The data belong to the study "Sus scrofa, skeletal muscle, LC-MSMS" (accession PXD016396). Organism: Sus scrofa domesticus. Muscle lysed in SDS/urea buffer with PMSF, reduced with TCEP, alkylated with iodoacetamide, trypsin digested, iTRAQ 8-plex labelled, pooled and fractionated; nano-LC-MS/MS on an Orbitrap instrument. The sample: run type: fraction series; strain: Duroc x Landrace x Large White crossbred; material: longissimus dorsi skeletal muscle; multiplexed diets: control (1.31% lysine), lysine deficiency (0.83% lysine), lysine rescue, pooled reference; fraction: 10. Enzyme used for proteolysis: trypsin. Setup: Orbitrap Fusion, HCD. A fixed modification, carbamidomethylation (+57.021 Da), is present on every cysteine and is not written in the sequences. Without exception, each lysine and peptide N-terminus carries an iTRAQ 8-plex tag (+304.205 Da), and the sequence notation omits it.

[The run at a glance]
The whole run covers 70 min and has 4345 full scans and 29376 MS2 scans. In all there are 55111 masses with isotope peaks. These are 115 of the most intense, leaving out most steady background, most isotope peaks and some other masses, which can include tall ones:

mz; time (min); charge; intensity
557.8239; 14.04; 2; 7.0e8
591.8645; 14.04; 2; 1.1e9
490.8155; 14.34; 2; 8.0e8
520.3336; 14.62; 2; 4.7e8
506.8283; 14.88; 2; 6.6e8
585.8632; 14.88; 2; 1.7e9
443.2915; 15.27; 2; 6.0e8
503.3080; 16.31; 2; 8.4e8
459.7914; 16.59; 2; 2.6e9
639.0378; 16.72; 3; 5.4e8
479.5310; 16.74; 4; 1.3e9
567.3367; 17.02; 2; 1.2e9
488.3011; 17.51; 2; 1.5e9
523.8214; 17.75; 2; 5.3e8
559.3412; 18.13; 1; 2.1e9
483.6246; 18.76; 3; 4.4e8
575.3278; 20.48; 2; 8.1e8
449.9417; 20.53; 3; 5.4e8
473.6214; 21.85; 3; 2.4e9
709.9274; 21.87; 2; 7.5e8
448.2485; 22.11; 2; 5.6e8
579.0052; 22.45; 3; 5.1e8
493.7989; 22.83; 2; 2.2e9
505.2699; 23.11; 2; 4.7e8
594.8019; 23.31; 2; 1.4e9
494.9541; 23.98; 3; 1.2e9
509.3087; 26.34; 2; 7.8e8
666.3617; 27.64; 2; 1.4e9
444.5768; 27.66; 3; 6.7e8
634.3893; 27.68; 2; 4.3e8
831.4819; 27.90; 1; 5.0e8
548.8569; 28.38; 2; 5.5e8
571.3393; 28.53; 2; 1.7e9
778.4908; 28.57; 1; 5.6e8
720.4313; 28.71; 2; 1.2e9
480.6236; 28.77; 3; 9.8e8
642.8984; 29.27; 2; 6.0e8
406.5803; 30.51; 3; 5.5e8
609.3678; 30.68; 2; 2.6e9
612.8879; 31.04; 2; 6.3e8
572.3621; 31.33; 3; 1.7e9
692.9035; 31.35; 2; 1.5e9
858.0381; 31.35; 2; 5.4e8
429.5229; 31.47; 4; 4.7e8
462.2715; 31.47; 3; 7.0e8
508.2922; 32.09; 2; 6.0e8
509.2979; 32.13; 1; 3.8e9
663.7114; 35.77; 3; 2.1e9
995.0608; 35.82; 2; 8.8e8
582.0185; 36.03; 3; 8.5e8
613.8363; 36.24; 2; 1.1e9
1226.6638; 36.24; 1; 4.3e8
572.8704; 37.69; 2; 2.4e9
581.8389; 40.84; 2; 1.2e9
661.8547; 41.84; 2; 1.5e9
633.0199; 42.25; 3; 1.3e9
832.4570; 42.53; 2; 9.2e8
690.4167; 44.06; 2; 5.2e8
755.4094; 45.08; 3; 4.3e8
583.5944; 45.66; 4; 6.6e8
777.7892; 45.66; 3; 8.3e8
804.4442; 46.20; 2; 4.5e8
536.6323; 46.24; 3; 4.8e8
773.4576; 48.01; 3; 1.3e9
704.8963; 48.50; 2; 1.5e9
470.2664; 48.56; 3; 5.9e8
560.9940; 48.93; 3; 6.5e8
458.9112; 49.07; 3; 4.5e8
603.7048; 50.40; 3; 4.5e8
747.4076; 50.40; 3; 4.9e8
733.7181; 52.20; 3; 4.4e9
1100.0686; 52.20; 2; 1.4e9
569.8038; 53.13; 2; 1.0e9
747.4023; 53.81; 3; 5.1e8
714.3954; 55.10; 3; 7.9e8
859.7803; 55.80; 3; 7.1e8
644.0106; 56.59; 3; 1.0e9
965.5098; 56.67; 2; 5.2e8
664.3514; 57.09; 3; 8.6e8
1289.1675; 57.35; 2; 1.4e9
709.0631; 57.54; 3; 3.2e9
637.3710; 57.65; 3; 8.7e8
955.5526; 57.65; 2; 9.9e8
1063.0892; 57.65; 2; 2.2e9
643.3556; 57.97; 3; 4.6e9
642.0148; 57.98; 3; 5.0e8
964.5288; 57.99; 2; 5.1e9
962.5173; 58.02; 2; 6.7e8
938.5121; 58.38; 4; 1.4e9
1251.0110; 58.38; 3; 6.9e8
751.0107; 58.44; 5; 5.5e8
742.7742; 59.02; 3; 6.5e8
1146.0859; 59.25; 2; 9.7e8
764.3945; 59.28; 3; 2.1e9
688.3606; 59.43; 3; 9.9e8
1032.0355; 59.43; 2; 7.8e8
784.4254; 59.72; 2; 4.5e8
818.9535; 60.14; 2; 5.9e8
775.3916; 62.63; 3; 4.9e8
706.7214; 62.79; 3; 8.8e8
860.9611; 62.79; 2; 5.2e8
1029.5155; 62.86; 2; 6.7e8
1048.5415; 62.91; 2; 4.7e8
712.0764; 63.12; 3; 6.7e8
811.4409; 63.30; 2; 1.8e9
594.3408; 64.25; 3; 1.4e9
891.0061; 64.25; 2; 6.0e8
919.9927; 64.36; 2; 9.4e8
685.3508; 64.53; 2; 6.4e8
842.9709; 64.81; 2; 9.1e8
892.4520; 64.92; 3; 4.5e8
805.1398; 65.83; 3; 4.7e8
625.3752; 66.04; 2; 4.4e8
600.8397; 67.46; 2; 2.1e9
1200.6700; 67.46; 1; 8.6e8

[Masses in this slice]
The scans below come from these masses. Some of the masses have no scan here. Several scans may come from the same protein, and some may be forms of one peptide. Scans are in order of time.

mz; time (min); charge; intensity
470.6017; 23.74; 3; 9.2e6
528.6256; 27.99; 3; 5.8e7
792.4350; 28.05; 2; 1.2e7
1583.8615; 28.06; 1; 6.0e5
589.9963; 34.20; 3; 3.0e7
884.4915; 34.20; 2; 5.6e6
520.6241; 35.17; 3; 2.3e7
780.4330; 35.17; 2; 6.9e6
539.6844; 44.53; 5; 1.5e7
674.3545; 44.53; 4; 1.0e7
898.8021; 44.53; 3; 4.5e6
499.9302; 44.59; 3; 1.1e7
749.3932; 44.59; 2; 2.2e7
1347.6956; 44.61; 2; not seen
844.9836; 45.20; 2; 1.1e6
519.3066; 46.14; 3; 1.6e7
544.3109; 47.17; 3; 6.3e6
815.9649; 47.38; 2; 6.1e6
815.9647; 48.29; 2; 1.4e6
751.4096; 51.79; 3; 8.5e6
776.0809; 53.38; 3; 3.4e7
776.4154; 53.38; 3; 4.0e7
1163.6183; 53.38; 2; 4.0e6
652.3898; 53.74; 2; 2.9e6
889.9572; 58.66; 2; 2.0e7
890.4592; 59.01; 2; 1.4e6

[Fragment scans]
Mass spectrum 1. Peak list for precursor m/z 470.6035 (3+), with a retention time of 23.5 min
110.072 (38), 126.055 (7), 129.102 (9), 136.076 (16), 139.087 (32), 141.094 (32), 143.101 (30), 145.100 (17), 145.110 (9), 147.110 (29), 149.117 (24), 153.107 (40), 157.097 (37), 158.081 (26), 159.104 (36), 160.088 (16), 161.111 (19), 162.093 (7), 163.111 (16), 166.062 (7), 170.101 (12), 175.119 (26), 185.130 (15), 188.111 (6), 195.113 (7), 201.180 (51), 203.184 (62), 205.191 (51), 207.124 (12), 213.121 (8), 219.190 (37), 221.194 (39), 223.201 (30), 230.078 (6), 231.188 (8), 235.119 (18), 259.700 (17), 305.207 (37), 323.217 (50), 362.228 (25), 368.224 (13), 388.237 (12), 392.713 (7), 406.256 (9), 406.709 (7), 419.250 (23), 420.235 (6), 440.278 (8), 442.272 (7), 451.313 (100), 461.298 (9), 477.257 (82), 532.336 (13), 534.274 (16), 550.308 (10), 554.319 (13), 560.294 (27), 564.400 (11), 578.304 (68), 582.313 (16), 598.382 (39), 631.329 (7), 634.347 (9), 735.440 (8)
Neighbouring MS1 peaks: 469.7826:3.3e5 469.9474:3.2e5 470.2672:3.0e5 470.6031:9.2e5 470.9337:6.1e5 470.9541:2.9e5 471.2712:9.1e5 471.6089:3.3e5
What each peak is: 451.31 is y1, 598.38 is y2, 735.44 is y3, 368.22 is y3²⁺, 362.23 is b1, 477.26 is b2, 578.30 is b3, 406.71 is b5²⁺, 560.29 is b3-H2O, 550.31 is a3, 110.07 is immonium H, 305.21 is intact tag
First choice: GDTPHFK [confident, 99%]
Protein: Nebulin isoform 3 (A0A481BBQ7)

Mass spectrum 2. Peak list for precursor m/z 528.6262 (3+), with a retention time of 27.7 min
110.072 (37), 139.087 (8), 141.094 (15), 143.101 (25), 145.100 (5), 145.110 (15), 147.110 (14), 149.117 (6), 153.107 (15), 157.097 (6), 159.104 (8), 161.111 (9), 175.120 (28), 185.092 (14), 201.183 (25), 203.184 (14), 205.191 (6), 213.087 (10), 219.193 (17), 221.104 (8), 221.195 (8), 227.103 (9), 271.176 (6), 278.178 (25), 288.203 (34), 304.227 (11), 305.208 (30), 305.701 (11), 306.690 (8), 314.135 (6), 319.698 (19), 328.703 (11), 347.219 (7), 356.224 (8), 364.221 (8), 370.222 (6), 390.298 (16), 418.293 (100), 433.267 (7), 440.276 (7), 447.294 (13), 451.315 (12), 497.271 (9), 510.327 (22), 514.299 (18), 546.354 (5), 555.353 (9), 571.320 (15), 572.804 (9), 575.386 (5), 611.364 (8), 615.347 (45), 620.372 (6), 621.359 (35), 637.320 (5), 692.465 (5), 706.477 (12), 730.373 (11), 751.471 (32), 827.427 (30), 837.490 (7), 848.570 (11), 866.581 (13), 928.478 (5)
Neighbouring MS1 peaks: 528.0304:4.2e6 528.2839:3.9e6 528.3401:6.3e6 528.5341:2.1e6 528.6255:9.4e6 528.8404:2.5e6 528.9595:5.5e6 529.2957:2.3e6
What each peak is: 175.12 is y1, 288.20 is y2, 514.30 is y4, 615.35 is y5, 730.37 is y6, 827.43 is y7, 928.48 is y8, 418.29 is b1, 555.35 is b2, 278.18 is b2²⁺, 328.70 is b3²⁺, 271.18 is y2-NH3, 497.27 is y4-NH3, 319.70 is b3-H2O²⁺, 370.22 is b4-H2O²⁺, 390.30 is a1, 185.09 is int. PD-CO, 213.09 is int. PD, 227.10 is int. PE, 314.14 is int. TPD, 110.07 is immonium H
First choice: IHTTPDTPEIR [confident, 99%]
Protein: Nebulin isoform 3 (A0A481BBQ7)

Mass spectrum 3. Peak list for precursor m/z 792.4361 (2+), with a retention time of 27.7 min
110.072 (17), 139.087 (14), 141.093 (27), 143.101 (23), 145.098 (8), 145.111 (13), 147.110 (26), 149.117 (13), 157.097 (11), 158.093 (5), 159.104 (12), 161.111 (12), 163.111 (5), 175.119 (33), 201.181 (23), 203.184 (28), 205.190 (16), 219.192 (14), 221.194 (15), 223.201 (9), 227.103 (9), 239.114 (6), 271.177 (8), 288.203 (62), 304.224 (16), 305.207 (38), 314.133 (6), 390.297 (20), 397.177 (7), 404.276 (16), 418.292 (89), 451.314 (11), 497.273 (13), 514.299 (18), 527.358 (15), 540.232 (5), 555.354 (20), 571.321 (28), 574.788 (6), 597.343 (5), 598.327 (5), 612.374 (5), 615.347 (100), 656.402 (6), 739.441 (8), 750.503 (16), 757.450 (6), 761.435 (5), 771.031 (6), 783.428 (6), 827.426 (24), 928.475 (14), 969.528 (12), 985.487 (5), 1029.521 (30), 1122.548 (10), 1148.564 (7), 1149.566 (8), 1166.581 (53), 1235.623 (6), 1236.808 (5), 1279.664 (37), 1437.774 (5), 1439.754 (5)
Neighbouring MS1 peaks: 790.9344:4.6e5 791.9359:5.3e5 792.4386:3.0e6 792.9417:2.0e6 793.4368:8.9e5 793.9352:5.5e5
The same neutral mass as scan 2, at another charge and at about the same time. Shared peaks include that scan's b1, b2, y1, y2, y4, y5, y7 and y8.
What each peak is: 175.12 is y1, 288.20 is y2, 514.30 is y4, 615.35 is y5, 827.43 is y7, 928.48 is y8, 1029.52 is y9, 1166.58 is y10, 418.29 is b1, 555.35 is b2, 656.40 is b3, 757.45 is b4, 969.53 is b6, 158.09 is y1-NH3, 271.18 is y2-NH3, 497.27 is y4-NH3, 1148.56 is y10-H2O, 574.79 is y10-H2O²⁺, 739.44 is b4-H2O, 527.36 is a2, 783.43 is prec-H2O²⁺, 227.10 is int. PE, 239.11 is int. HT, 314.13 is int. TPD, 540.23 is int. PDTPE, 110.07 is immonium H, 1149.57 is y10-H2O+i
First choice: IHTTPDTPEIR [confident, 99%]
Protein: Nebulin isoform 3 (A0A481BBQ7)

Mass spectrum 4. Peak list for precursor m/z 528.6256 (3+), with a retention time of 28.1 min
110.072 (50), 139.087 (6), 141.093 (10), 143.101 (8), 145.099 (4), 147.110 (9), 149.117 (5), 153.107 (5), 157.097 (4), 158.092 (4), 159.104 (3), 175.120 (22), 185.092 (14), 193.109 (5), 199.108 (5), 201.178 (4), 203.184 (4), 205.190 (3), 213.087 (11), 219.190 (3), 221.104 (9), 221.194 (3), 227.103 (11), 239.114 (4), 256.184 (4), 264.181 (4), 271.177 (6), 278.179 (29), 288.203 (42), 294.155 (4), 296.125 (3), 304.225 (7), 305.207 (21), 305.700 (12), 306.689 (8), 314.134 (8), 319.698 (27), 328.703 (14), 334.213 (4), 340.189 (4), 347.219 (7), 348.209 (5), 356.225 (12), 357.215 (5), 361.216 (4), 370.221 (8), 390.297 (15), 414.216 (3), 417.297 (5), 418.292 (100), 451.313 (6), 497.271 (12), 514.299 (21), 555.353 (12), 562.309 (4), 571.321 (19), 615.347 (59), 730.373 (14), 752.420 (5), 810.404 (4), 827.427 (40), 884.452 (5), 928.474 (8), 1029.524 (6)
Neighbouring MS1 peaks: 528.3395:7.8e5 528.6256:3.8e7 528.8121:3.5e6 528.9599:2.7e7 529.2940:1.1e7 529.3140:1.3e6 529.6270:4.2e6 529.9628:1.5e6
The same precursor as scan 2 and at about the same time. The peaks in common include scan 2's b3²⁺, y1, y2, y4, y5, y6, y7 and y8.
What each peak is: 175.12 is y1, 288.20 is y2, 514.30 is y4, 615.35 is y5, 730.37 is y6, 827.43 is y7, 414.22 is y7²⁺, 928.47 is y8, 1029.52 is y9, 418.29 is b1, 555.35 is b2, 278.18 is b2²⁺, 328.70 is b3²⁺, 158.09 is y1-NH3, 271.18 is y2-NH3, 497.27 is y4-NH3, 810.40 is y7-NH3, 319.70 is b3-H2O²⁺, 370.22 is b4-H2O²⁺, 390.30 is a1, 185.09 is int. PD-CO, 199.11 is int. TP, 213.09 is int. PD, 221.10 is int. HT-H2O, 227.10 is int. PE, 239.11 is int. HT, 296.13 is int. TPD-H2O, 314.13 is int. TPD, 340.19 is int. PEI, 110.07 is immonium H
First choice: IHTTPDTPEIR [confident, 99%]
Protein: Nebulin isoform 3 (A0A481BBQ7)

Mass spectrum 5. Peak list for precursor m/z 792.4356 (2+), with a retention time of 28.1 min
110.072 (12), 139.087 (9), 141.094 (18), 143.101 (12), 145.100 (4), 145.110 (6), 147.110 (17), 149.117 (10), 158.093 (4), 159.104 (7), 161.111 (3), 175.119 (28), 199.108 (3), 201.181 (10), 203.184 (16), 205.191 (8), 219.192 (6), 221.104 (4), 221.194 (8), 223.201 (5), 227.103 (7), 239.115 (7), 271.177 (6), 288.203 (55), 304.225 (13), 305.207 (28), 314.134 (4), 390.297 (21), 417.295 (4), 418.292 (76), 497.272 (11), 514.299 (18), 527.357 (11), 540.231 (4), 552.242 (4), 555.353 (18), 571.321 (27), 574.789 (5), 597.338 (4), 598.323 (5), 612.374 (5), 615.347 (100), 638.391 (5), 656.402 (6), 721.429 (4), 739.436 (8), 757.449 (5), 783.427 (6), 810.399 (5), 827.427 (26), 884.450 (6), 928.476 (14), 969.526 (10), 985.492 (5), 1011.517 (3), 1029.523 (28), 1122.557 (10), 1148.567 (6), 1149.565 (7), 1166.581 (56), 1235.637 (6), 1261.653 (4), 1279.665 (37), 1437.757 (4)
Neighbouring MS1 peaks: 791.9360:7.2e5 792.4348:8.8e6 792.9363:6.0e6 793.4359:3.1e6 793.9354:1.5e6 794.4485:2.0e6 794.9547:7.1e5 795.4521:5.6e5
Same neutral mass as scan 2, in a different charge state and at about the same time. Shared peaks include that scan's b2, y1, y2, y4, y5, y7 and y8.
What each peak is: 175.12 is y1, 288.20 is y2, 514.30 is y4, 615.35 is y5, 827.43 is y7, 928.48 is y8, 1029.52 is y9, 1166.58 is y10, 555.35 is b2, 656.40 is b3, 757.45 is b4, 969.53 is b6, 158.09 is y1-NH3, 271.18 is y2-NH3, 497.27 is y4-NH3, 597.34 is y5-H2O, 598.32 is y5-NH3, 810.40 is y7-NH3, 1011.52 is y9-H2O, 1148.57 is y10-H2O, 1149.57 is y10-NH3, 574.79 is y10-H2O²⁺, 638.39 is b3-H2O, 739.44 is b4-H2O, 527.36 is a2, 783.43 is prec-H2O²⁺, 199.11 is int. TP, 221.10 is int. HT-H2O, 227.10 is int. PE, 239.12 is int. HT, 314.13 is int. TPD, 540.23 is int. PDTPE, 110.07 is immonium H
First choice: IHTTPDTPEIR [confident, 99%]
Protein: Nebulin isoform 3 (A0A481BBQ7)

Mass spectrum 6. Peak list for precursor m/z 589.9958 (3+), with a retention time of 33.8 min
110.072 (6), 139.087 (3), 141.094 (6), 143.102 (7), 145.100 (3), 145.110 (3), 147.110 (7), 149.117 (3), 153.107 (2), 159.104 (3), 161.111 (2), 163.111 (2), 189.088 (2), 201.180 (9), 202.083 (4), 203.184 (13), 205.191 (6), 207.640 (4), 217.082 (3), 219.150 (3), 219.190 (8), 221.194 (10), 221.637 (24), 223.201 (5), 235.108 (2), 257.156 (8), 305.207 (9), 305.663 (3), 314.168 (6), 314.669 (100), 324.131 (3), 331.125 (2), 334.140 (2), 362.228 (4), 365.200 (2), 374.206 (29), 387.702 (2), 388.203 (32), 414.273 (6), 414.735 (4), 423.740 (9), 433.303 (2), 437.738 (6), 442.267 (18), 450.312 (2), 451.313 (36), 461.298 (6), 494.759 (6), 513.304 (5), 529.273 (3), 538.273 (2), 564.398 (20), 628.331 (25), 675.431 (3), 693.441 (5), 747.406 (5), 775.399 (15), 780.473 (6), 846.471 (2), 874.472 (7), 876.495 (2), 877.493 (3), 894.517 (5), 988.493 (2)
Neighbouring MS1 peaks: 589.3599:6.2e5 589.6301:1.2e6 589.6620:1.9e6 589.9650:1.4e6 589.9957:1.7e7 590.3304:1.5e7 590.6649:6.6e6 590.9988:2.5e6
What each peak is: 451.31 is y1, 564.40 is y2, 693.44 is y3, 780.47 is y4, 894.52 is y5, 442.27 is b1, 221.64 is b1²⁺, 513.30 is b2, 257.16 is b2²⁺, 628.33 is b3, 314.67 is b3²⁺, 775.40 is b4, 388.20 is b4²⁺, 874.47 is b5, 437.74 is b5²⁺, 494.76 is b6²⁺, 538.27 is b7²⁺, 433.30 is y1-H2O, 675.43 is y3-H2O, 876.50 is y5-H2O, 877.49 is y5-NH3, 305.66 is b3-H2O²⁺, 529.27 is b7-H2O²⁺, 414.27 is a1, 747.41 is a4, 846.47 is a5, 202.08 is int. NS, 217.08 is int. SE, 331.13 is int. NSE, 334.14 is int. ADF, 110.07 is immonium H
First choice: HADFVNSELK [confident, 99%]
Protein: Nebulin isoform 3 (A0A481BBQ7)

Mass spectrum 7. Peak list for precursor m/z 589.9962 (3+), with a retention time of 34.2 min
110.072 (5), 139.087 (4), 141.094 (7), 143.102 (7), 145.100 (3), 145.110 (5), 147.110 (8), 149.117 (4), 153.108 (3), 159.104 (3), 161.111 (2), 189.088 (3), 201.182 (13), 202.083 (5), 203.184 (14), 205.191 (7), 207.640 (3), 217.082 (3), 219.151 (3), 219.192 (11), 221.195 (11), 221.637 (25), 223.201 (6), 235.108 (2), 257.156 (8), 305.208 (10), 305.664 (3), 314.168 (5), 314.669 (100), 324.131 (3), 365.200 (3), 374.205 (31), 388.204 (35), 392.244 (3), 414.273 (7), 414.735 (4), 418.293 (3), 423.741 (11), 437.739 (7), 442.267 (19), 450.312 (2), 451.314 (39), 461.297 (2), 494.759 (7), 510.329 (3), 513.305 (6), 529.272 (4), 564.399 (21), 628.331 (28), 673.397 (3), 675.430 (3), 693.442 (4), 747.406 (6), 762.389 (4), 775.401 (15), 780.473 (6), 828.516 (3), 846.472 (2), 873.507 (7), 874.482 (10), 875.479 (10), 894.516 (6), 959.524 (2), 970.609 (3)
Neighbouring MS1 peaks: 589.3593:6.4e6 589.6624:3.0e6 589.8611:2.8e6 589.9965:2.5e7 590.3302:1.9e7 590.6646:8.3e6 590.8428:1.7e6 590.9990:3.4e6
The same precursor as scan 6 and at about the same time. Recurring here: that scan's b4²⁺, b5²⁺, b6²⁺, y1, y2, y3, y4 and y5.
What each peak is: 451.31 is y1, 564.40 is y2, 693.44 is y3, 780.47 is y4, 894.52 is y5, 442.27 is b1, 221.64 is b1²⁺, 513.31 is b2, 257.16 is b2²⁺, 628.33 is b3, 314.67 is b3²⁺, 775.40 is b4, 388.20 is b4²⁺, 437.74 is b5²⁺, 494.76 is b6²⁺, 675.43 is y3-H2O, 305.66 is b3-H2O²⁺, 529.27 is b7-H2O²⁺, 414.27 is a1, 747.41 is a4, 189.09 is int. SE-CO, 202.08 is int. NS, 217.08 is int. SE, 110.07 is immonium H
First choice: HADFVNSELK [confident, 99%]
Protein: Nebulin isoform 3 (A0A481BBQ7)

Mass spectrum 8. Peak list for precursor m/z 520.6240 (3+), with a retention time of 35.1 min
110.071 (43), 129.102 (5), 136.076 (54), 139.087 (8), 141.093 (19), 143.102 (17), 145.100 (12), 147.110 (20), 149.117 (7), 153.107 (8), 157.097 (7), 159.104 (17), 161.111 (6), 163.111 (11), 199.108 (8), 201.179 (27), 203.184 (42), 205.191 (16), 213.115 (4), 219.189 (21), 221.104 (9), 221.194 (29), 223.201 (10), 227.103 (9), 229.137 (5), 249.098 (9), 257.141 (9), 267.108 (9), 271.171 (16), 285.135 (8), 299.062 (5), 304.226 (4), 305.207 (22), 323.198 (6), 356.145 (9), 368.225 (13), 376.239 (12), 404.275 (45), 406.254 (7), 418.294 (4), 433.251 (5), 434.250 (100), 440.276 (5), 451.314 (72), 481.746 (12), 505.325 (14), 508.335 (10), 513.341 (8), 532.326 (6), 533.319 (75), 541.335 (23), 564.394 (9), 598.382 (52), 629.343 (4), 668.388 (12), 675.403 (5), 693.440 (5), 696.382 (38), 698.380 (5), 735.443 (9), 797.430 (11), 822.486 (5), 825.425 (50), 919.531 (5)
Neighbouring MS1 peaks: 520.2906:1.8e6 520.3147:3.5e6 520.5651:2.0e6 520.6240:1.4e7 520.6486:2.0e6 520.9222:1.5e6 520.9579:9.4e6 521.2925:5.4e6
What each peak is: 451.31 is y1, 598.38 is y2, 735.44 is y3, 368.23 is y3²⁺, 434.25 is b1, 533.32 is b2, 696.38 is b3, 825.43 is b4, 481.75 is b5²⁺, 406.25 is a1, 505.33 is a2, 668.39 is a3, 797.43 is a4, 249.10 is int. EH-H2O, 267.11 is int. EH, 285.14 is int. HF, 110.07 is immonium H, 136.08 is immonium Y
First choice: EVYEHFK [confident, 99%]
Protein: Nebulin isoform 3 (A0A481BBQ7)

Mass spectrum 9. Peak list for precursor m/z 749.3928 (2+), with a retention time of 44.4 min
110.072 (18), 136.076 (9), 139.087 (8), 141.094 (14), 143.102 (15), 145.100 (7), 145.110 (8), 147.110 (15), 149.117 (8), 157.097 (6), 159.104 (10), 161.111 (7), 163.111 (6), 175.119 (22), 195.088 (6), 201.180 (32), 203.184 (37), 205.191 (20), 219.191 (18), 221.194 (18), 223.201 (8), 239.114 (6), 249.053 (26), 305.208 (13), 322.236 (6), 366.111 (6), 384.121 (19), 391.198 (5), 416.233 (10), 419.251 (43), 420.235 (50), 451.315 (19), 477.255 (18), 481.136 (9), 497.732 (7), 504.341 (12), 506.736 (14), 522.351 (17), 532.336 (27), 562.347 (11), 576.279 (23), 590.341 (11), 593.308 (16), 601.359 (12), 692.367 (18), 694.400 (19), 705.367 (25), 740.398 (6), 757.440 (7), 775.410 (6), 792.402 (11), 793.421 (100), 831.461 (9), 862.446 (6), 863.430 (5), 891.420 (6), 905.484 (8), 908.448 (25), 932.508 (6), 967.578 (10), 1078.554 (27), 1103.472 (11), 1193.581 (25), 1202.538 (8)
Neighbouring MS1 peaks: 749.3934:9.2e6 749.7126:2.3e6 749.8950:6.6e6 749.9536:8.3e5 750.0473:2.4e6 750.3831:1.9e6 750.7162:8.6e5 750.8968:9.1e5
What each peak is: 175.12 is y1, 593.31 is y5, 793.42 is y7, 908.45 is y8, 1078.55 is y10, 420.24 is b1, 477.26 is b2, 590.34 is b3, 705.37 is b4, 792.40 is b5, 905.48 is b6, 576.28 is y5-NH3, 775.41 is y7-H2O, 891.42 is y8-NH3, 562.35 is a3, 740.40 is prec-H2O²⁺, 136.08 is immonium Y
First choice: DGLN(deam)SLPTGYR [confident, 99%]
Protein: Nebulin isoform 3 (A0A481BBQ7)

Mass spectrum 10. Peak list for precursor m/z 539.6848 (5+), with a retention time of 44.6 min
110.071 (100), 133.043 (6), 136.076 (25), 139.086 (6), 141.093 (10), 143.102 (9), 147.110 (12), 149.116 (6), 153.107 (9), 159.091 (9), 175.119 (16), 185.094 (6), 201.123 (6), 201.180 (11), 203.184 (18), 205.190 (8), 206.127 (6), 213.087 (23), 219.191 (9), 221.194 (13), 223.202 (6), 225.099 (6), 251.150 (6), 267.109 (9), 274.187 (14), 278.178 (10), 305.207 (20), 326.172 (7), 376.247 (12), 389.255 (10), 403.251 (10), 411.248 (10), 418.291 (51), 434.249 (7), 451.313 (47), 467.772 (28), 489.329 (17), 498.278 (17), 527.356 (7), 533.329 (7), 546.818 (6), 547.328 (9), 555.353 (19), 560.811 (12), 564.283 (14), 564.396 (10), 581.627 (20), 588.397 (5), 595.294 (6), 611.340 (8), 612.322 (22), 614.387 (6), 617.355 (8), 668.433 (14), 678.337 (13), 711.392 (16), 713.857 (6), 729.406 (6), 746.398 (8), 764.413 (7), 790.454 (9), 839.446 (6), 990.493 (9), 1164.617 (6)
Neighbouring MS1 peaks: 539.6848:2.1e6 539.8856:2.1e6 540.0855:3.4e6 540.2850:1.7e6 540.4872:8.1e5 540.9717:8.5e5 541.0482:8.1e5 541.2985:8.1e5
What each peak is: 175.12 is y1, 274.19 is y2, 411.25 is y3, 206.13 is y3²⁺, 498.28 is y4, 612.32 is y5, 711.39 is y6, 839.45 is y7, 1164.62 is y10, 418.29 is b1, 555.35 is b2, 278.18 is b2²⁺, 668.43 is b3, 403.25 is b4²⁺, 467.77 is b5²⁺, 560.81 is b6²⁺, 617.36 is b7²⁺, 581.63 is b11³⁺, 595.29 is y5-NH3, 527.36 is a2, 185.09 is int. PD-CO, 213.09 is int. PD, 225.10 is int. SH, 251.15 is int. HL, 267.11 is int. HE, 326.17 is int. PDL, 110.07 is immonium H, 133.04 is immonium C(cam), 159.09 is immonium W
First choice: LHLHEWICHPDLQVNSHVR [confident, 99%]
Protein: Nebulin isoform 3 (A0A481BBQ7)

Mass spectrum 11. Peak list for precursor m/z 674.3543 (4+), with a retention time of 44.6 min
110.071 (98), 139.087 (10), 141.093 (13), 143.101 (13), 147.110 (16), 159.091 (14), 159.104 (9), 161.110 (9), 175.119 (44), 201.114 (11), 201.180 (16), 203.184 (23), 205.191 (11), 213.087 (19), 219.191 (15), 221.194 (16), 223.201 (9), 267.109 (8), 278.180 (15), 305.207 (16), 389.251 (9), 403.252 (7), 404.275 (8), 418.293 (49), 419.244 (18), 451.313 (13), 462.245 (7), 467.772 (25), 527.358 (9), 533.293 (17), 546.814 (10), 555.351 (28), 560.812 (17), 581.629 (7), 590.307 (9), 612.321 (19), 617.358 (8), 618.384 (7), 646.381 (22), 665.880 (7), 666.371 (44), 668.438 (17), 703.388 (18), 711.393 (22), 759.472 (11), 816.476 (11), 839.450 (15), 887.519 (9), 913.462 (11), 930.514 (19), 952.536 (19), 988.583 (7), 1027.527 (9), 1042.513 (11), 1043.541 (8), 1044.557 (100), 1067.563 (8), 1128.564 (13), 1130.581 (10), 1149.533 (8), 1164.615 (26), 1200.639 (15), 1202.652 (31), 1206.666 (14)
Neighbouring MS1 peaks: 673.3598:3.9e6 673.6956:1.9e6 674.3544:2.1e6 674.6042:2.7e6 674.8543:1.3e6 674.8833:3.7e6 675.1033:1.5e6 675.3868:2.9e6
The same neutral mass as scan 10, at another charge and at about the same time. Recurring here: that scan's b6²⁺, b7²⁺, b11³⁺, y1, y5, y6, y7 and y10.
What each peak is: 175.12 is y1, 612.32 is y5, 711.39 is y6, 839.45 is y7, 952.54 is y8, 1067.56 is y9, 1164.62 is y10, 418.29 is b1, 555.35 is b2, 278.18 is b2²⁺, 668.44 is b3, 403.25 is b4²⁺, 467.77 is b5²⁺, 560.81 is b6²⁺, 617.36 is b7²⁺, 581.63 is b11³⁺, 527.36 is a2, 110.07 is immonium H, 159.09 is immonium W
First choice: LHLHEWICHPDLQVNSHVR [confident, 99%]
Protein: Nebulin isoform 3 (A0A481BBQ7)

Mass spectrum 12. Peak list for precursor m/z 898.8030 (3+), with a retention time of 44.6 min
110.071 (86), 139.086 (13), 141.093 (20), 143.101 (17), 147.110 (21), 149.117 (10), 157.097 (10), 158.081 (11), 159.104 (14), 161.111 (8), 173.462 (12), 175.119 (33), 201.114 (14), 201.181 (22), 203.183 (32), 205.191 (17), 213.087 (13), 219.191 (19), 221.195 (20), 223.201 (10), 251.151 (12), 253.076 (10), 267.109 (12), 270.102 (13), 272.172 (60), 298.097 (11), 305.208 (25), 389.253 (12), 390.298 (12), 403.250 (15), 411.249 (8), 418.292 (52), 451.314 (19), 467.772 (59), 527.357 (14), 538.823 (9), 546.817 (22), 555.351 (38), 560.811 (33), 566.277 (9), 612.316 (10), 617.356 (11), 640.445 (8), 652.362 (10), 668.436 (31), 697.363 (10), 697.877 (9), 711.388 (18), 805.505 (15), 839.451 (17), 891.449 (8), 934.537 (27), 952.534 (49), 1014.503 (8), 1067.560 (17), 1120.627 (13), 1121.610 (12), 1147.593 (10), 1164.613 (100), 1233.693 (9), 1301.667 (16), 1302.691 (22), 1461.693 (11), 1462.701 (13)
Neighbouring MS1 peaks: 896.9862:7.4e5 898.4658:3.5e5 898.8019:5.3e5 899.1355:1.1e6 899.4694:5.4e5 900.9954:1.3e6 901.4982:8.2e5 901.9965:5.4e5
Same neutral mass as scan 10, at another charge and at about the same time. Recurring here: scan 10's b6²⁺, b7²⁺, y1, y3, y5, y6, y7 and y10.
What each peak is: 175.12 is y1, 411.25 is y3, 612.32 is y5, 711.39 is y6, 839.45 is y7, 952.53 is y8, 1067.56 is y9, 1164.61 is y10, 1301.67 is y11, 1461.69 is y12, 418.29 is b1, 555.35 is b2, 668.44 is b3, 805.51 is b4, 403.25 is b4²⁺, 934.54 is b5, 467.77 is b5²⁺, 1120.63 is b6, 560.81 is b6²⁺, 1233.69 is b7, 617.36 is b7²⁺, 697.36 is b8²⁺, 1147.59 is y10-NH3, 390.30 is a1, 527.36 is a2, 640.45 is a3, 213.09 is int. PD, 251.15 is int. HL, 267.11 is int. HE, 270.10 is int. CH-CO, 298.10 is int. CH, 110.07 is immonium H, 1462.70 is y12+i
First choice: LHLHEWICHPDLQVNSHVR [confident, 99%]
Protein: Nebulin isoform 3 (A0A481BBQ7)

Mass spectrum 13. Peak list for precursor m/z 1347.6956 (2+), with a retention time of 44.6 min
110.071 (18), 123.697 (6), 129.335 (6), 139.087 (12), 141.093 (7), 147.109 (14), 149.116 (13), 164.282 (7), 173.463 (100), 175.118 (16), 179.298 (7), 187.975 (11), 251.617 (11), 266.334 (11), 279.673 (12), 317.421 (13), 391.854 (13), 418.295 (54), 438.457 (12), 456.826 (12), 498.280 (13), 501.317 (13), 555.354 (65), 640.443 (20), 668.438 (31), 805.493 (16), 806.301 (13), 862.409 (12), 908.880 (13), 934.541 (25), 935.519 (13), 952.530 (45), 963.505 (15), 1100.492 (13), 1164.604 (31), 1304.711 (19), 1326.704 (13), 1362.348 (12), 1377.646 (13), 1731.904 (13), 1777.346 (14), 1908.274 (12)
Same neutral mass as scan 12, in a different charge state and at about the same time. Recurring here: that scan's b1, b2, b3, b4, b5, y1, y8 and y10.
What each peak is: 175.12 is y1, 498.28 is y4, 952.53 is y8, 1164.60 is y10, 418.30 is b1, 555.35 is b2, 668.44 is b3, 805.49 is b4, 934.54 is b5, 640.44 is a3, 110.07 is immonium H
First choice: LHLHEWICHPDLQVNSHVR [confident, 99%]
Protein: Nebulin isoform 3 (A0A481BBQ7)

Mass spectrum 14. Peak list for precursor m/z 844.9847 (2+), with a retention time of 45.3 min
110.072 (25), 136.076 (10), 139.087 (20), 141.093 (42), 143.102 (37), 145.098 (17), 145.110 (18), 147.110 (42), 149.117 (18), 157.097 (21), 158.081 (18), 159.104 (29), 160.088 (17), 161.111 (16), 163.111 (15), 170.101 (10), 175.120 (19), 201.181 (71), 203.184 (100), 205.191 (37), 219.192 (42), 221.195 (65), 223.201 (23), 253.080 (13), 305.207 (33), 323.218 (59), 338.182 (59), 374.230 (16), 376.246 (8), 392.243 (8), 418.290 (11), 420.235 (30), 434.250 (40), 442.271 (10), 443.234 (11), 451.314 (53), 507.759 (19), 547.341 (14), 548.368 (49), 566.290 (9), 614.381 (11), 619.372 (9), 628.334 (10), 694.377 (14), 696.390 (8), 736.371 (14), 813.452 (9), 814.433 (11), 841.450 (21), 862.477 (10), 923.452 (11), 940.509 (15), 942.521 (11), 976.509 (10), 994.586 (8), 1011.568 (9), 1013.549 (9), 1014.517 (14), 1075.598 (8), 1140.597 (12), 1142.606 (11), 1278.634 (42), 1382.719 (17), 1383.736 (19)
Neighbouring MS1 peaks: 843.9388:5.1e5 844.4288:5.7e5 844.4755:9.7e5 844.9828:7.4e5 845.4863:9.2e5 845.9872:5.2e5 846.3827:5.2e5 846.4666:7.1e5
What each peak is: 451.31 is y1, 614.38 is y2, 942.52 is y5, 434.25 is b1, 547.34 is b2, 862.48 is b5, 976.51 is b6, 1075.60 is b7, 136.08 is immonium Y
First choice: EILSDNVYK [probable, 85%]
Protein: Nebulin isoform 3 (A0A481BBQ7)

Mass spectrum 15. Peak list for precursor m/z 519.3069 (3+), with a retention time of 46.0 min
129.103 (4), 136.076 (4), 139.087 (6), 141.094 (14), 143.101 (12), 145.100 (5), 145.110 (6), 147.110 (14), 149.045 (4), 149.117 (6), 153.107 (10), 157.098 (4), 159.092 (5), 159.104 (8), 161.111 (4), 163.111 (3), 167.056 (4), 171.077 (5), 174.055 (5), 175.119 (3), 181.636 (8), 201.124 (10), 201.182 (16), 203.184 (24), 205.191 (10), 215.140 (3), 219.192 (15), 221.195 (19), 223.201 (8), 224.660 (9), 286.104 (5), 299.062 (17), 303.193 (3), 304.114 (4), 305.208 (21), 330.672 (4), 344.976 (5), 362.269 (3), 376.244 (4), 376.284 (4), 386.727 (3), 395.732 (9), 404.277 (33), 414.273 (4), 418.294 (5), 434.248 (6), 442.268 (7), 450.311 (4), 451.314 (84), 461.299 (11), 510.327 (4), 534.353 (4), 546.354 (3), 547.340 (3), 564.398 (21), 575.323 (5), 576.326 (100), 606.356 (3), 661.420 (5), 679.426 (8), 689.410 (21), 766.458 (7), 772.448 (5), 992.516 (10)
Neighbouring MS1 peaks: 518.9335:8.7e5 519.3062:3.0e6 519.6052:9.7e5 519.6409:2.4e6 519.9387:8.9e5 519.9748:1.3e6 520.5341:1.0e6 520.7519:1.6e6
What each peak is: 451.31 is y1, 564.40 is y2, 679.43 is y3, 766.46 is y4, 434.25 is y5²⁺, 404.28 is b1, 461.30 is b2, 576.33 is b3, 689.41 is b4, 992.52 is b7, 661.42 is y3-H2O, 772.45 is b5-H2O, 376.28 is a1, 215.14 is int. IT, 304.11 is int. TSD, 305.21 is intact tag
First choice: VGDITSDIK [confident, 99%]
Protein: Nebulin isoform 3 (A0A481BBQ7)

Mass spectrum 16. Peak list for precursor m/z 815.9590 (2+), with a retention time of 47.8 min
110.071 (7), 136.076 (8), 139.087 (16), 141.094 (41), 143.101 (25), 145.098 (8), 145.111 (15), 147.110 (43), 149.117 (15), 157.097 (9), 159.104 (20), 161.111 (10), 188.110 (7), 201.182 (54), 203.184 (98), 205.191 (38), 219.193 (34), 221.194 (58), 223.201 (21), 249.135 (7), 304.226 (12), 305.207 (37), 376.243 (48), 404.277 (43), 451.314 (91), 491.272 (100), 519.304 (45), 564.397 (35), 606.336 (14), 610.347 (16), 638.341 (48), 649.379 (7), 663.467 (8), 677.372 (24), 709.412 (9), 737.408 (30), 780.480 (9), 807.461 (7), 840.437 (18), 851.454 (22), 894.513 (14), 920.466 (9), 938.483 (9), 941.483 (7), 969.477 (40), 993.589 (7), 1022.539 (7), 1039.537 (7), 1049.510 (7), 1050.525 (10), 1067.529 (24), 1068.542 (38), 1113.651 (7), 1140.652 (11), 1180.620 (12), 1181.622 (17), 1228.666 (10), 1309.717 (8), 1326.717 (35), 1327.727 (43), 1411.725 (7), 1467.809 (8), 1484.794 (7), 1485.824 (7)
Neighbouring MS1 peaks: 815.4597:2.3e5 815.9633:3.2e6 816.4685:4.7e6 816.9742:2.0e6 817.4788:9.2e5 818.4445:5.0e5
Relative to scan 6, the neutral mass is about 137.06 Da lighter. The peaks in common include that scan's y1, y2, y4 and y5. Moved by the same mass: scan 6's b2 to 376.24 (b1 here), b3 to 491.27 (b2 here), b4 to 638.34 (b3 here), b5 to 737.41 (b4 here).
What each peak is: 451.31 is y1, 564.40 is y2, 780.48 is y4, 894.51 is y5, 993.59 is y6, 1140.65 is y7, 376.24 is b1, 491.27 is b2, 638.34 is b3, 737.41 is b4, 851.45 is b5, 938.48 is b6, 1067.53 is b7, 1180.62 is b8, 920.47 is b6-H2O, 1049.51 is b7-H2O, 610.35 is a3, 709.41 is a4, 807.46 is prec-NH3²⁺
First choice: ADFVNSELK [confident, 99%]
Protein: Nebulin isoform 3 (A0A481BBQ7)

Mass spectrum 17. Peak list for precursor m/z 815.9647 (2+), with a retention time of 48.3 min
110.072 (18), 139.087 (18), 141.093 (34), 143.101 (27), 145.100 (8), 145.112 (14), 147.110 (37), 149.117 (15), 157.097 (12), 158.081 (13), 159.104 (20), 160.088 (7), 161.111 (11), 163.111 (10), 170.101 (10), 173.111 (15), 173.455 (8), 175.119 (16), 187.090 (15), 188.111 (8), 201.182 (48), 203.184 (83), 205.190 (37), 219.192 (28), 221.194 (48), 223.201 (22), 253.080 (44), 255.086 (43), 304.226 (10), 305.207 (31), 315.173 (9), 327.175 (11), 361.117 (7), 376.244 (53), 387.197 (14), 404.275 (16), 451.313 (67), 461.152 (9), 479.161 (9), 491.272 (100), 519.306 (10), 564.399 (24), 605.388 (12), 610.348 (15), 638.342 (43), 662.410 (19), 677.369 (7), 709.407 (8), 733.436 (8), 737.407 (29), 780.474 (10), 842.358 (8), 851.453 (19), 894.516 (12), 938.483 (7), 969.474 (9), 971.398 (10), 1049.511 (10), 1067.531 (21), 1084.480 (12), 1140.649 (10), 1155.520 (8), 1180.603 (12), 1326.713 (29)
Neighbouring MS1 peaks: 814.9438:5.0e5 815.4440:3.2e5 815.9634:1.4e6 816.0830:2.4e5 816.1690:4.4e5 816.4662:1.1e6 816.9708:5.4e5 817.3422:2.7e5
The same precursor as scan 16 and at about the same time. Recurring here: scan 16's b6, b7, b8, y1, y2, y4, y5 and y7.
What each peak is: 451.31 is y1, 564.40 is y2, 780.47 is y4, 894.52 is y5, 1140.65 is y7, 376.24 is b1, 491.27 is b2, 638.34 is b3, 737.41 is b4, 851.45 is b5, 938.48 is b6, 1067.53 is b7, 1180.60 is b8, 1049.51 is b7-H2O, 610.35 is a3
First choice: ADFVNSELK [confident, 99%]
Protein: Nebulin isoform 3 (A0A481BBQ7)

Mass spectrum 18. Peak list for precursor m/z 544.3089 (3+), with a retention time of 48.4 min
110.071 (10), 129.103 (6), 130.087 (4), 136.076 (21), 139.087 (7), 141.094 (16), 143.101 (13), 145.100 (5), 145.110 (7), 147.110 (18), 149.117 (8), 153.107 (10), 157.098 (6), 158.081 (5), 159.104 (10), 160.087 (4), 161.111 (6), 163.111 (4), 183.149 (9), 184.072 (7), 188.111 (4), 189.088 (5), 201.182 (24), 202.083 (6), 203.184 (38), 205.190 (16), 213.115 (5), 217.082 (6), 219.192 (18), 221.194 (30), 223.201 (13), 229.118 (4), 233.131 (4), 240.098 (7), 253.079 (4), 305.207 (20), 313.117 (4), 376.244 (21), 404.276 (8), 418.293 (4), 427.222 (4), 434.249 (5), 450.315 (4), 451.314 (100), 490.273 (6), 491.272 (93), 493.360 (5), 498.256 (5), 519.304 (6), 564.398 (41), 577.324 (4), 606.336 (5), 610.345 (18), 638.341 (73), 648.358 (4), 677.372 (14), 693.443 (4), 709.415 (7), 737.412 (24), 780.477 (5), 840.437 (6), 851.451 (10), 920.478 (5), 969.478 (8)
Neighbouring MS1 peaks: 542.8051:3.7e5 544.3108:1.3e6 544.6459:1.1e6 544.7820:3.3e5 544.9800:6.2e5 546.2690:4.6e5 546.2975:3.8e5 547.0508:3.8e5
The same neutral mass as scan 16, at another charge. The peaks in common include that scan's b1, b2, b3, b4, b5, y1, y2 and y4.
What each peak is: 451.31 is y1, 564.40 is y2, 693.44 is y3, 780.48 is y4, 376.24 is b1, 491.27 is b2, 638.34 is b3, 737.41 is b4, 851.45 is b5, 920.48 is b6-H2O, 610.35 is a3, 709.42 is a4, 184.07 is int. NS-H2O, 189.09 is int. SE-CO, 202.08 is int. NS, 217.08 is int. SE
First choice: ADFVNSELK [confident, 99%]
Protein: Nebulin isoform 3 (A0A481BBQ7)

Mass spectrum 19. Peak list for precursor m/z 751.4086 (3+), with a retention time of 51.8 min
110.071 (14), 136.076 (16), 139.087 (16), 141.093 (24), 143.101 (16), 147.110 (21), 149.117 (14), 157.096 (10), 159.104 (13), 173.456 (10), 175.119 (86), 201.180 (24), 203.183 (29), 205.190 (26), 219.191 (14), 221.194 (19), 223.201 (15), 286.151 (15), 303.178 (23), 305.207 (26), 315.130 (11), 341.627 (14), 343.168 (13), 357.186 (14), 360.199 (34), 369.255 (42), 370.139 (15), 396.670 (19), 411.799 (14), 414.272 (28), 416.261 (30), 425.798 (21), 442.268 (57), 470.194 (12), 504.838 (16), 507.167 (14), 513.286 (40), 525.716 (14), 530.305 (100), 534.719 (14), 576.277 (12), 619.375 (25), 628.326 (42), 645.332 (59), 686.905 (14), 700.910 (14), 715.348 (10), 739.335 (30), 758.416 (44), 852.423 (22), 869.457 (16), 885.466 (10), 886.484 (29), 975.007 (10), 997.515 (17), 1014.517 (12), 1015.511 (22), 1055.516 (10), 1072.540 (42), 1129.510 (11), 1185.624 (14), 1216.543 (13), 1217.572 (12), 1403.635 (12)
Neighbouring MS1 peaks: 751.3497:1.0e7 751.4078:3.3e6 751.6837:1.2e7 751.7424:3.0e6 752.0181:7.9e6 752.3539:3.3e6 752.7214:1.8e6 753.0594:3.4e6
What each peak is: 175.12 is y1, 360.20 is y3, 576.28 is y5, 739.34 is y6, 852.42 is y7, 1129.51 is y9, 1216.54 is y10, 369.26 is b1²⁺, 425.80 is b2²⁺, 619.38 is b5²⁺, 700.91 is b6²⁺, 343.17 is y3-NH3, 136.08 is immonium Y
First choice: KLWSNYLYTDNAR [confident, 99%]
Protein: Nebulin isoform 3 (A0A481BBQ7)

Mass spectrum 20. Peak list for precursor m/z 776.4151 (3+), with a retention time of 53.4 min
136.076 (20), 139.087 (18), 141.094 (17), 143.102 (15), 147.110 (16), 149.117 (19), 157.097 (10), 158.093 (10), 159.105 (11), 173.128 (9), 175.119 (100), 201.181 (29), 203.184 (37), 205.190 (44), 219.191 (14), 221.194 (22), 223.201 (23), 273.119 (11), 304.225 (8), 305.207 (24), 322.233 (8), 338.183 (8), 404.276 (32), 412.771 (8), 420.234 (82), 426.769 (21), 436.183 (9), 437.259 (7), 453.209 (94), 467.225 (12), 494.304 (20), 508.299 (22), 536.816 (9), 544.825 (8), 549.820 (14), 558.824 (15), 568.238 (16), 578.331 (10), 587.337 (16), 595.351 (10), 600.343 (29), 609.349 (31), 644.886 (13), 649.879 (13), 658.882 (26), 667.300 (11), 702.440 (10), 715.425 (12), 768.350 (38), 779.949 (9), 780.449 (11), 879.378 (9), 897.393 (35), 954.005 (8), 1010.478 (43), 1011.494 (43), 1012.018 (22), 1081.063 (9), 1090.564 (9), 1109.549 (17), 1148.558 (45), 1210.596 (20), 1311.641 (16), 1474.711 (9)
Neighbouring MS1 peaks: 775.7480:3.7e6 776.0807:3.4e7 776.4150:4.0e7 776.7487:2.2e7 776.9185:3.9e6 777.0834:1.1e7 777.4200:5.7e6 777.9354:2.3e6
What each peak is: 175.12 is y1, 453.21 is y3, 568.24 is y4, 667.30 is y5, 768.35 is y6, 897.39 is y7, 1010.48 is y8, 1109.55 is y9, 1210.60 is y10, 1311.64 is y11, 1474.71 is y12, 954.01 is y13²⁺, 420.23 is b1, 426.77 is b2²⁺, 508.30 is b3²⁺, 558.82 is b4²⁺, 609.35 is b5²⁺, 658.88 is b6²⁺, 715.43 is b7²⁺, 779.95 is b8²⁺, 158.09 is y1-NH3, 273.12 is y2-NH3, 436.18 is y3-NH3, 879.38 is y7-H2O, 549.82 is b4-H2O²⁺, 600.34 is b5-H2O²⁺, 649.88 is b6-H2O²⁺, 136.08 is immonium Y, 780.45 is b8²⁺+i
First choice: DKYTTVLETVDYDR with an M+1 precursor [confident, 99%]
Protein: Nebulin isoform 3 (A0A481BBQ7)

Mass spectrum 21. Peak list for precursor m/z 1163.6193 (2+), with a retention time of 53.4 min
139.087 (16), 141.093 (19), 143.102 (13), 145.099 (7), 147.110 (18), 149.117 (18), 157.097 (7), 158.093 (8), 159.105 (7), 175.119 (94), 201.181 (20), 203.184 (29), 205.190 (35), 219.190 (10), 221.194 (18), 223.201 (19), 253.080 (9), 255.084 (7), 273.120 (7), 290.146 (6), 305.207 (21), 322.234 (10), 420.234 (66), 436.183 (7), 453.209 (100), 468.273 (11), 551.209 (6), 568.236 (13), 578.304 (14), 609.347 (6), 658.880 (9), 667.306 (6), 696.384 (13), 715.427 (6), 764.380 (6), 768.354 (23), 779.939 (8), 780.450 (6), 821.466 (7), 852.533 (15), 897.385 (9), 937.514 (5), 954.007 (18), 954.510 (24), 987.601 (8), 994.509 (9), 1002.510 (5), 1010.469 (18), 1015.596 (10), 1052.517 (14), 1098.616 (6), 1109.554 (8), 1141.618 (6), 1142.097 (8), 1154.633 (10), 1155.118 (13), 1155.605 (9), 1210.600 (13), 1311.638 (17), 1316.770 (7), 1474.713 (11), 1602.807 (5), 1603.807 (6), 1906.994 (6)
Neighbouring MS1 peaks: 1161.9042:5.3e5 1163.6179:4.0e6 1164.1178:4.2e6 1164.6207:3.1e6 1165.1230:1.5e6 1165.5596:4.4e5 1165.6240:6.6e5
What each peak is: 175.12 is y1, 290.15 is y2, 453.21 is y3, 568.24 is y4, 667.31 is y5, 768.35 is y6, 897.39 is y7, 1010.47 is y8, 1109.55 is y9, 1210.60 is y10, 1311.64 is y11, 1474.71 is y12, 1906.99 is y13, 954.01 is y13²⁺, 420.23 is b1, 852.53 is b2, 1015.60 is b3, 1316.77 is b6, 715.43 is b7²⁺, 779.94 is b8²⁺, 937.51 is b11²⁺, 158.09 is y1-NH3, 273.12 is y2-NH3, 436.18 is y3-NH3, 551.21 is y4-NH3, 821.47 is b9-H2O²⁺, 987.60 is a3, 1154.63 is prec-H2O²⁺, 1155.12 is prec-NH3²⁺, 954.51 is y13²⁺+i
First choice: DKYTTVLETVDYDR [confident, 99%]
Protein: Nebulin isoform 3 (A0A481BBQ7)

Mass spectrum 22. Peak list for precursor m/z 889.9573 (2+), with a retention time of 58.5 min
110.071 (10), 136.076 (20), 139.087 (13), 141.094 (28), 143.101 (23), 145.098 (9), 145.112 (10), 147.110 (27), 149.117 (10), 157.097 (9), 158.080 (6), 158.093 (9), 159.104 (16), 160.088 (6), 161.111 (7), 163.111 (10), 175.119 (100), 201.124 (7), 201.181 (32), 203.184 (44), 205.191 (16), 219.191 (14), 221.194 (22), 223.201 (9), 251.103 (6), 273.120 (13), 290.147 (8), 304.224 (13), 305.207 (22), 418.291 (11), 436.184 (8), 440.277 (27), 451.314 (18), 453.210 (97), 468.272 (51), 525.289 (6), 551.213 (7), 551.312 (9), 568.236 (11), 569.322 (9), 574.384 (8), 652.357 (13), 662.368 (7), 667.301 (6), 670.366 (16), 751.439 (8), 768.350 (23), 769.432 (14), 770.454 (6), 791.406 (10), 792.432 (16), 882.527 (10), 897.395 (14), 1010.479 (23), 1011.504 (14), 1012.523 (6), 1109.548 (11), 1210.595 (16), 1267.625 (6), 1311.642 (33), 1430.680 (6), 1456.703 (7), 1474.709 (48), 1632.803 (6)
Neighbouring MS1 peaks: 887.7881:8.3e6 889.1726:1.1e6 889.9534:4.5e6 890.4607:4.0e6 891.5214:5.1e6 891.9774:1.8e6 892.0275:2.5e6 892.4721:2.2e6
Against scan 21, this peptide measures about 547.32 Da lighter. Shared peaks include that scan's y4, y5, y6, y7, y8, y9, y10 and y11. Moved by the same mass: scan 21's b3 to 468.27 (b1 here), b6 to 769.43 (b4 here).
What each peak is: 175.12 is y1, 290.15 is y2, 453.21 is y3, 568.24 is y4, 667.30 is y5, 768.35 is y6, 897.40 is y7, 1010.48 is y8, 1109.55 is y9, 1210.60 is y10, 1311.64 is y11, 468.27 is b1, 569.32 is b2, 670.37 is b3, 769.43 is b4, 882.53 is b5, 158.09 is y1-NH3, 273.12 is y2-NH3, 436.18 is y3-NH3, 551.21 is y4-NH3, 551.31 is b2-H2O, 652.36 is b3-H2O, 751.44 is b4-H2O, 440.28 is a1, 201.12 is int. TV, 136.08 is immonium Y
First choice: YTTVLETVDYDR [confident, 99%]
Protein: Nebulin isoform 3 (A0A481BBQ7)

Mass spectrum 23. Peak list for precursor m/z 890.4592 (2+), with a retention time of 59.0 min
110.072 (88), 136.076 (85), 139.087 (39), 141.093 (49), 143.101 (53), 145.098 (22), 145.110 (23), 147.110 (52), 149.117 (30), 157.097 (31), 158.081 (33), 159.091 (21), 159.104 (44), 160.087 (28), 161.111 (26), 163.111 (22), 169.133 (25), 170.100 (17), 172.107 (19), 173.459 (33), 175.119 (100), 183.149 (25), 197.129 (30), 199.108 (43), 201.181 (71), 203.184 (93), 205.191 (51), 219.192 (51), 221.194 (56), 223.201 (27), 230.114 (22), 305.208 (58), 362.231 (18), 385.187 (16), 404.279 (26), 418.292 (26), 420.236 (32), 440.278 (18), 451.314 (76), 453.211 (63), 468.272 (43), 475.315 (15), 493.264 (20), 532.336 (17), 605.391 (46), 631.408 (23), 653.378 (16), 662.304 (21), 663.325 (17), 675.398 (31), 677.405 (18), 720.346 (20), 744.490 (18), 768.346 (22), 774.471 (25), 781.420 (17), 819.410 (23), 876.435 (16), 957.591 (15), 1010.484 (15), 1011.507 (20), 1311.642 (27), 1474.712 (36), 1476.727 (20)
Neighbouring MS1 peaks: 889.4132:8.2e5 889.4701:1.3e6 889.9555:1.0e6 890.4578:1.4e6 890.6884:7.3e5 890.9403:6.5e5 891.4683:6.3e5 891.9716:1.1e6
What each peak is: 175.12 is y1, 453.21 is y3, 768.35 is y6, 1010.48 is y8, 1311.64 is y11, 468.27 is b1, 440.28 is a1, 136.08 is immonium Y
First choice: YTTVLETVDYDR with an M+1 precursor [possible, 60%]
Protein: Nebulin isoform 3 (A0A481BBQ7), if the peptide is right

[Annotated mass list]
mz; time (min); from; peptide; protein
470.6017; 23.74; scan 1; GDTPHFK; Nebulin isoform 3 (A0A481BBQ7)
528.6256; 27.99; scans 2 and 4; IHTTPDTPEIR; Nebulin isoform 3 (A0A481BBQ7)
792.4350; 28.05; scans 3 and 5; IHTTPDTPEIR; Nebulin isoform 3 (A0A481BBQ7)
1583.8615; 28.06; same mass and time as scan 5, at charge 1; IHTTPDTPEIR; Nebulin isoform 3 (A0A481BBQ7)
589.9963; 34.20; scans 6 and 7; HADFVNSELK; Nebulin isoform 3 (A0A481BBQ7)
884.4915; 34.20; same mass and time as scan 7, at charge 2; HADFVNSELK; Nebulin isoform 3 (A0A481BBQ7)
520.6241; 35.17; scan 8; EVYEHFK; Nebulin isoform 3 (A0A481BBQ7)
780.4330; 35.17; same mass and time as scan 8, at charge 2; EVYEHFK; Nebulin isoform 3 (A0A481BBQ7)
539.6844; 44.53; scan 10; LHLHEWICHPDLQVNSHVR; Nebulin isoform 3 (A0A481BBQ7)
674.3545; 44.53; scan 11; LHLHEWICHPDLQVNSHVR; Nebulin isoform 3 (A0A481BBQ7)
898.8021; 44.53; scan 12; LHLHEWICHPDLQVNSHVR; Nebulin isoform 3 (A0A481BBQ7)
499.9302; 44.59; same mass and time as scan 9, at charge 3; DGLN(deam)SLPTGYR; Nebulin isoform 3 (A0A481BBQ7)
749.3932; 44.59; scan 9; DGLN(deam)SLPTGYR; Nebulin isoform 3 (A0A481BBQ7)
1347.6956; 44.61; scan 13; LHLHEWICHPDLQVNSHVR; Nebulin isoform 3 (A0A481BBQ7)
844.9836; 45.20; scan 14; EILSDNVYK; Nebulin isoform 3 (A0A481BBQ7)
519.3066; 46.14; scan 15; VGDITSDIK; Nebulin isoform 3 (A0A481BBQ7)
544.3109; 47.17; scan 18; ADFVNSELK; Nebulin isoform 3 (A0A481BBQ7)
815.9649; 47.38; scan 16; ADFVNSELK; Nebulin isoform 3 (A0A481BBQ7)
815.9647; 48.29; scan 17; ADFVNSELK; Nebulin isoform 3 (A0A481BBQ7)
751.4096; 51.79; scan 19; KLWSNYLYTDNAR; Nebulin isoform 3 (A0A481BBQ7)
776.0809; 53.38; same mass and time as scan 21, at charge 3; DKYTTVLETVDYDR; Nebulin isoform 3 (A0A481BBQ7)
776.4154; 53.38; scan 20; DKYTTVLETVDYDR with an M+1 precursor; Nebulin isoform 3 (A0A481BBQ7)
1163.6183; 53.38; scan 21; DKYTTVLETVDYDR; Nebulin isoform 3 (A0A481BBQ7)
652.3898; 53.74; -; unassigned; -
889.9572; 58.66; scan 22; YTTVLETVDYDR; Nebulin isoform 3 (A0A481BBQ7)
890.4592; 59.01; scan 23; YTTVLETVDYDR with an M+1 precursor (uncertain); Nebulin isoform 3 (A0A481BBQ7), if the peptide is right

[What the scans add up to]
- Scans 1, 2, 3, 4, 5, 6, 7, 8, 9, 10, 11, 12, 13, 14, 15, 16, 17, 18, 19, 20, 21 and 22: 12 peptides of Nebulin isoform 3 (A0A481BBQ7). These scans cover residues 4457-4466, 4564-4572, 4650-4663, 4787-4805, 4925-4935, 4938-4944, 4960-4966, 5005-5015, 5055-5063 and 5092-5104 of its 6704 residues. Scan 23 may belong here too.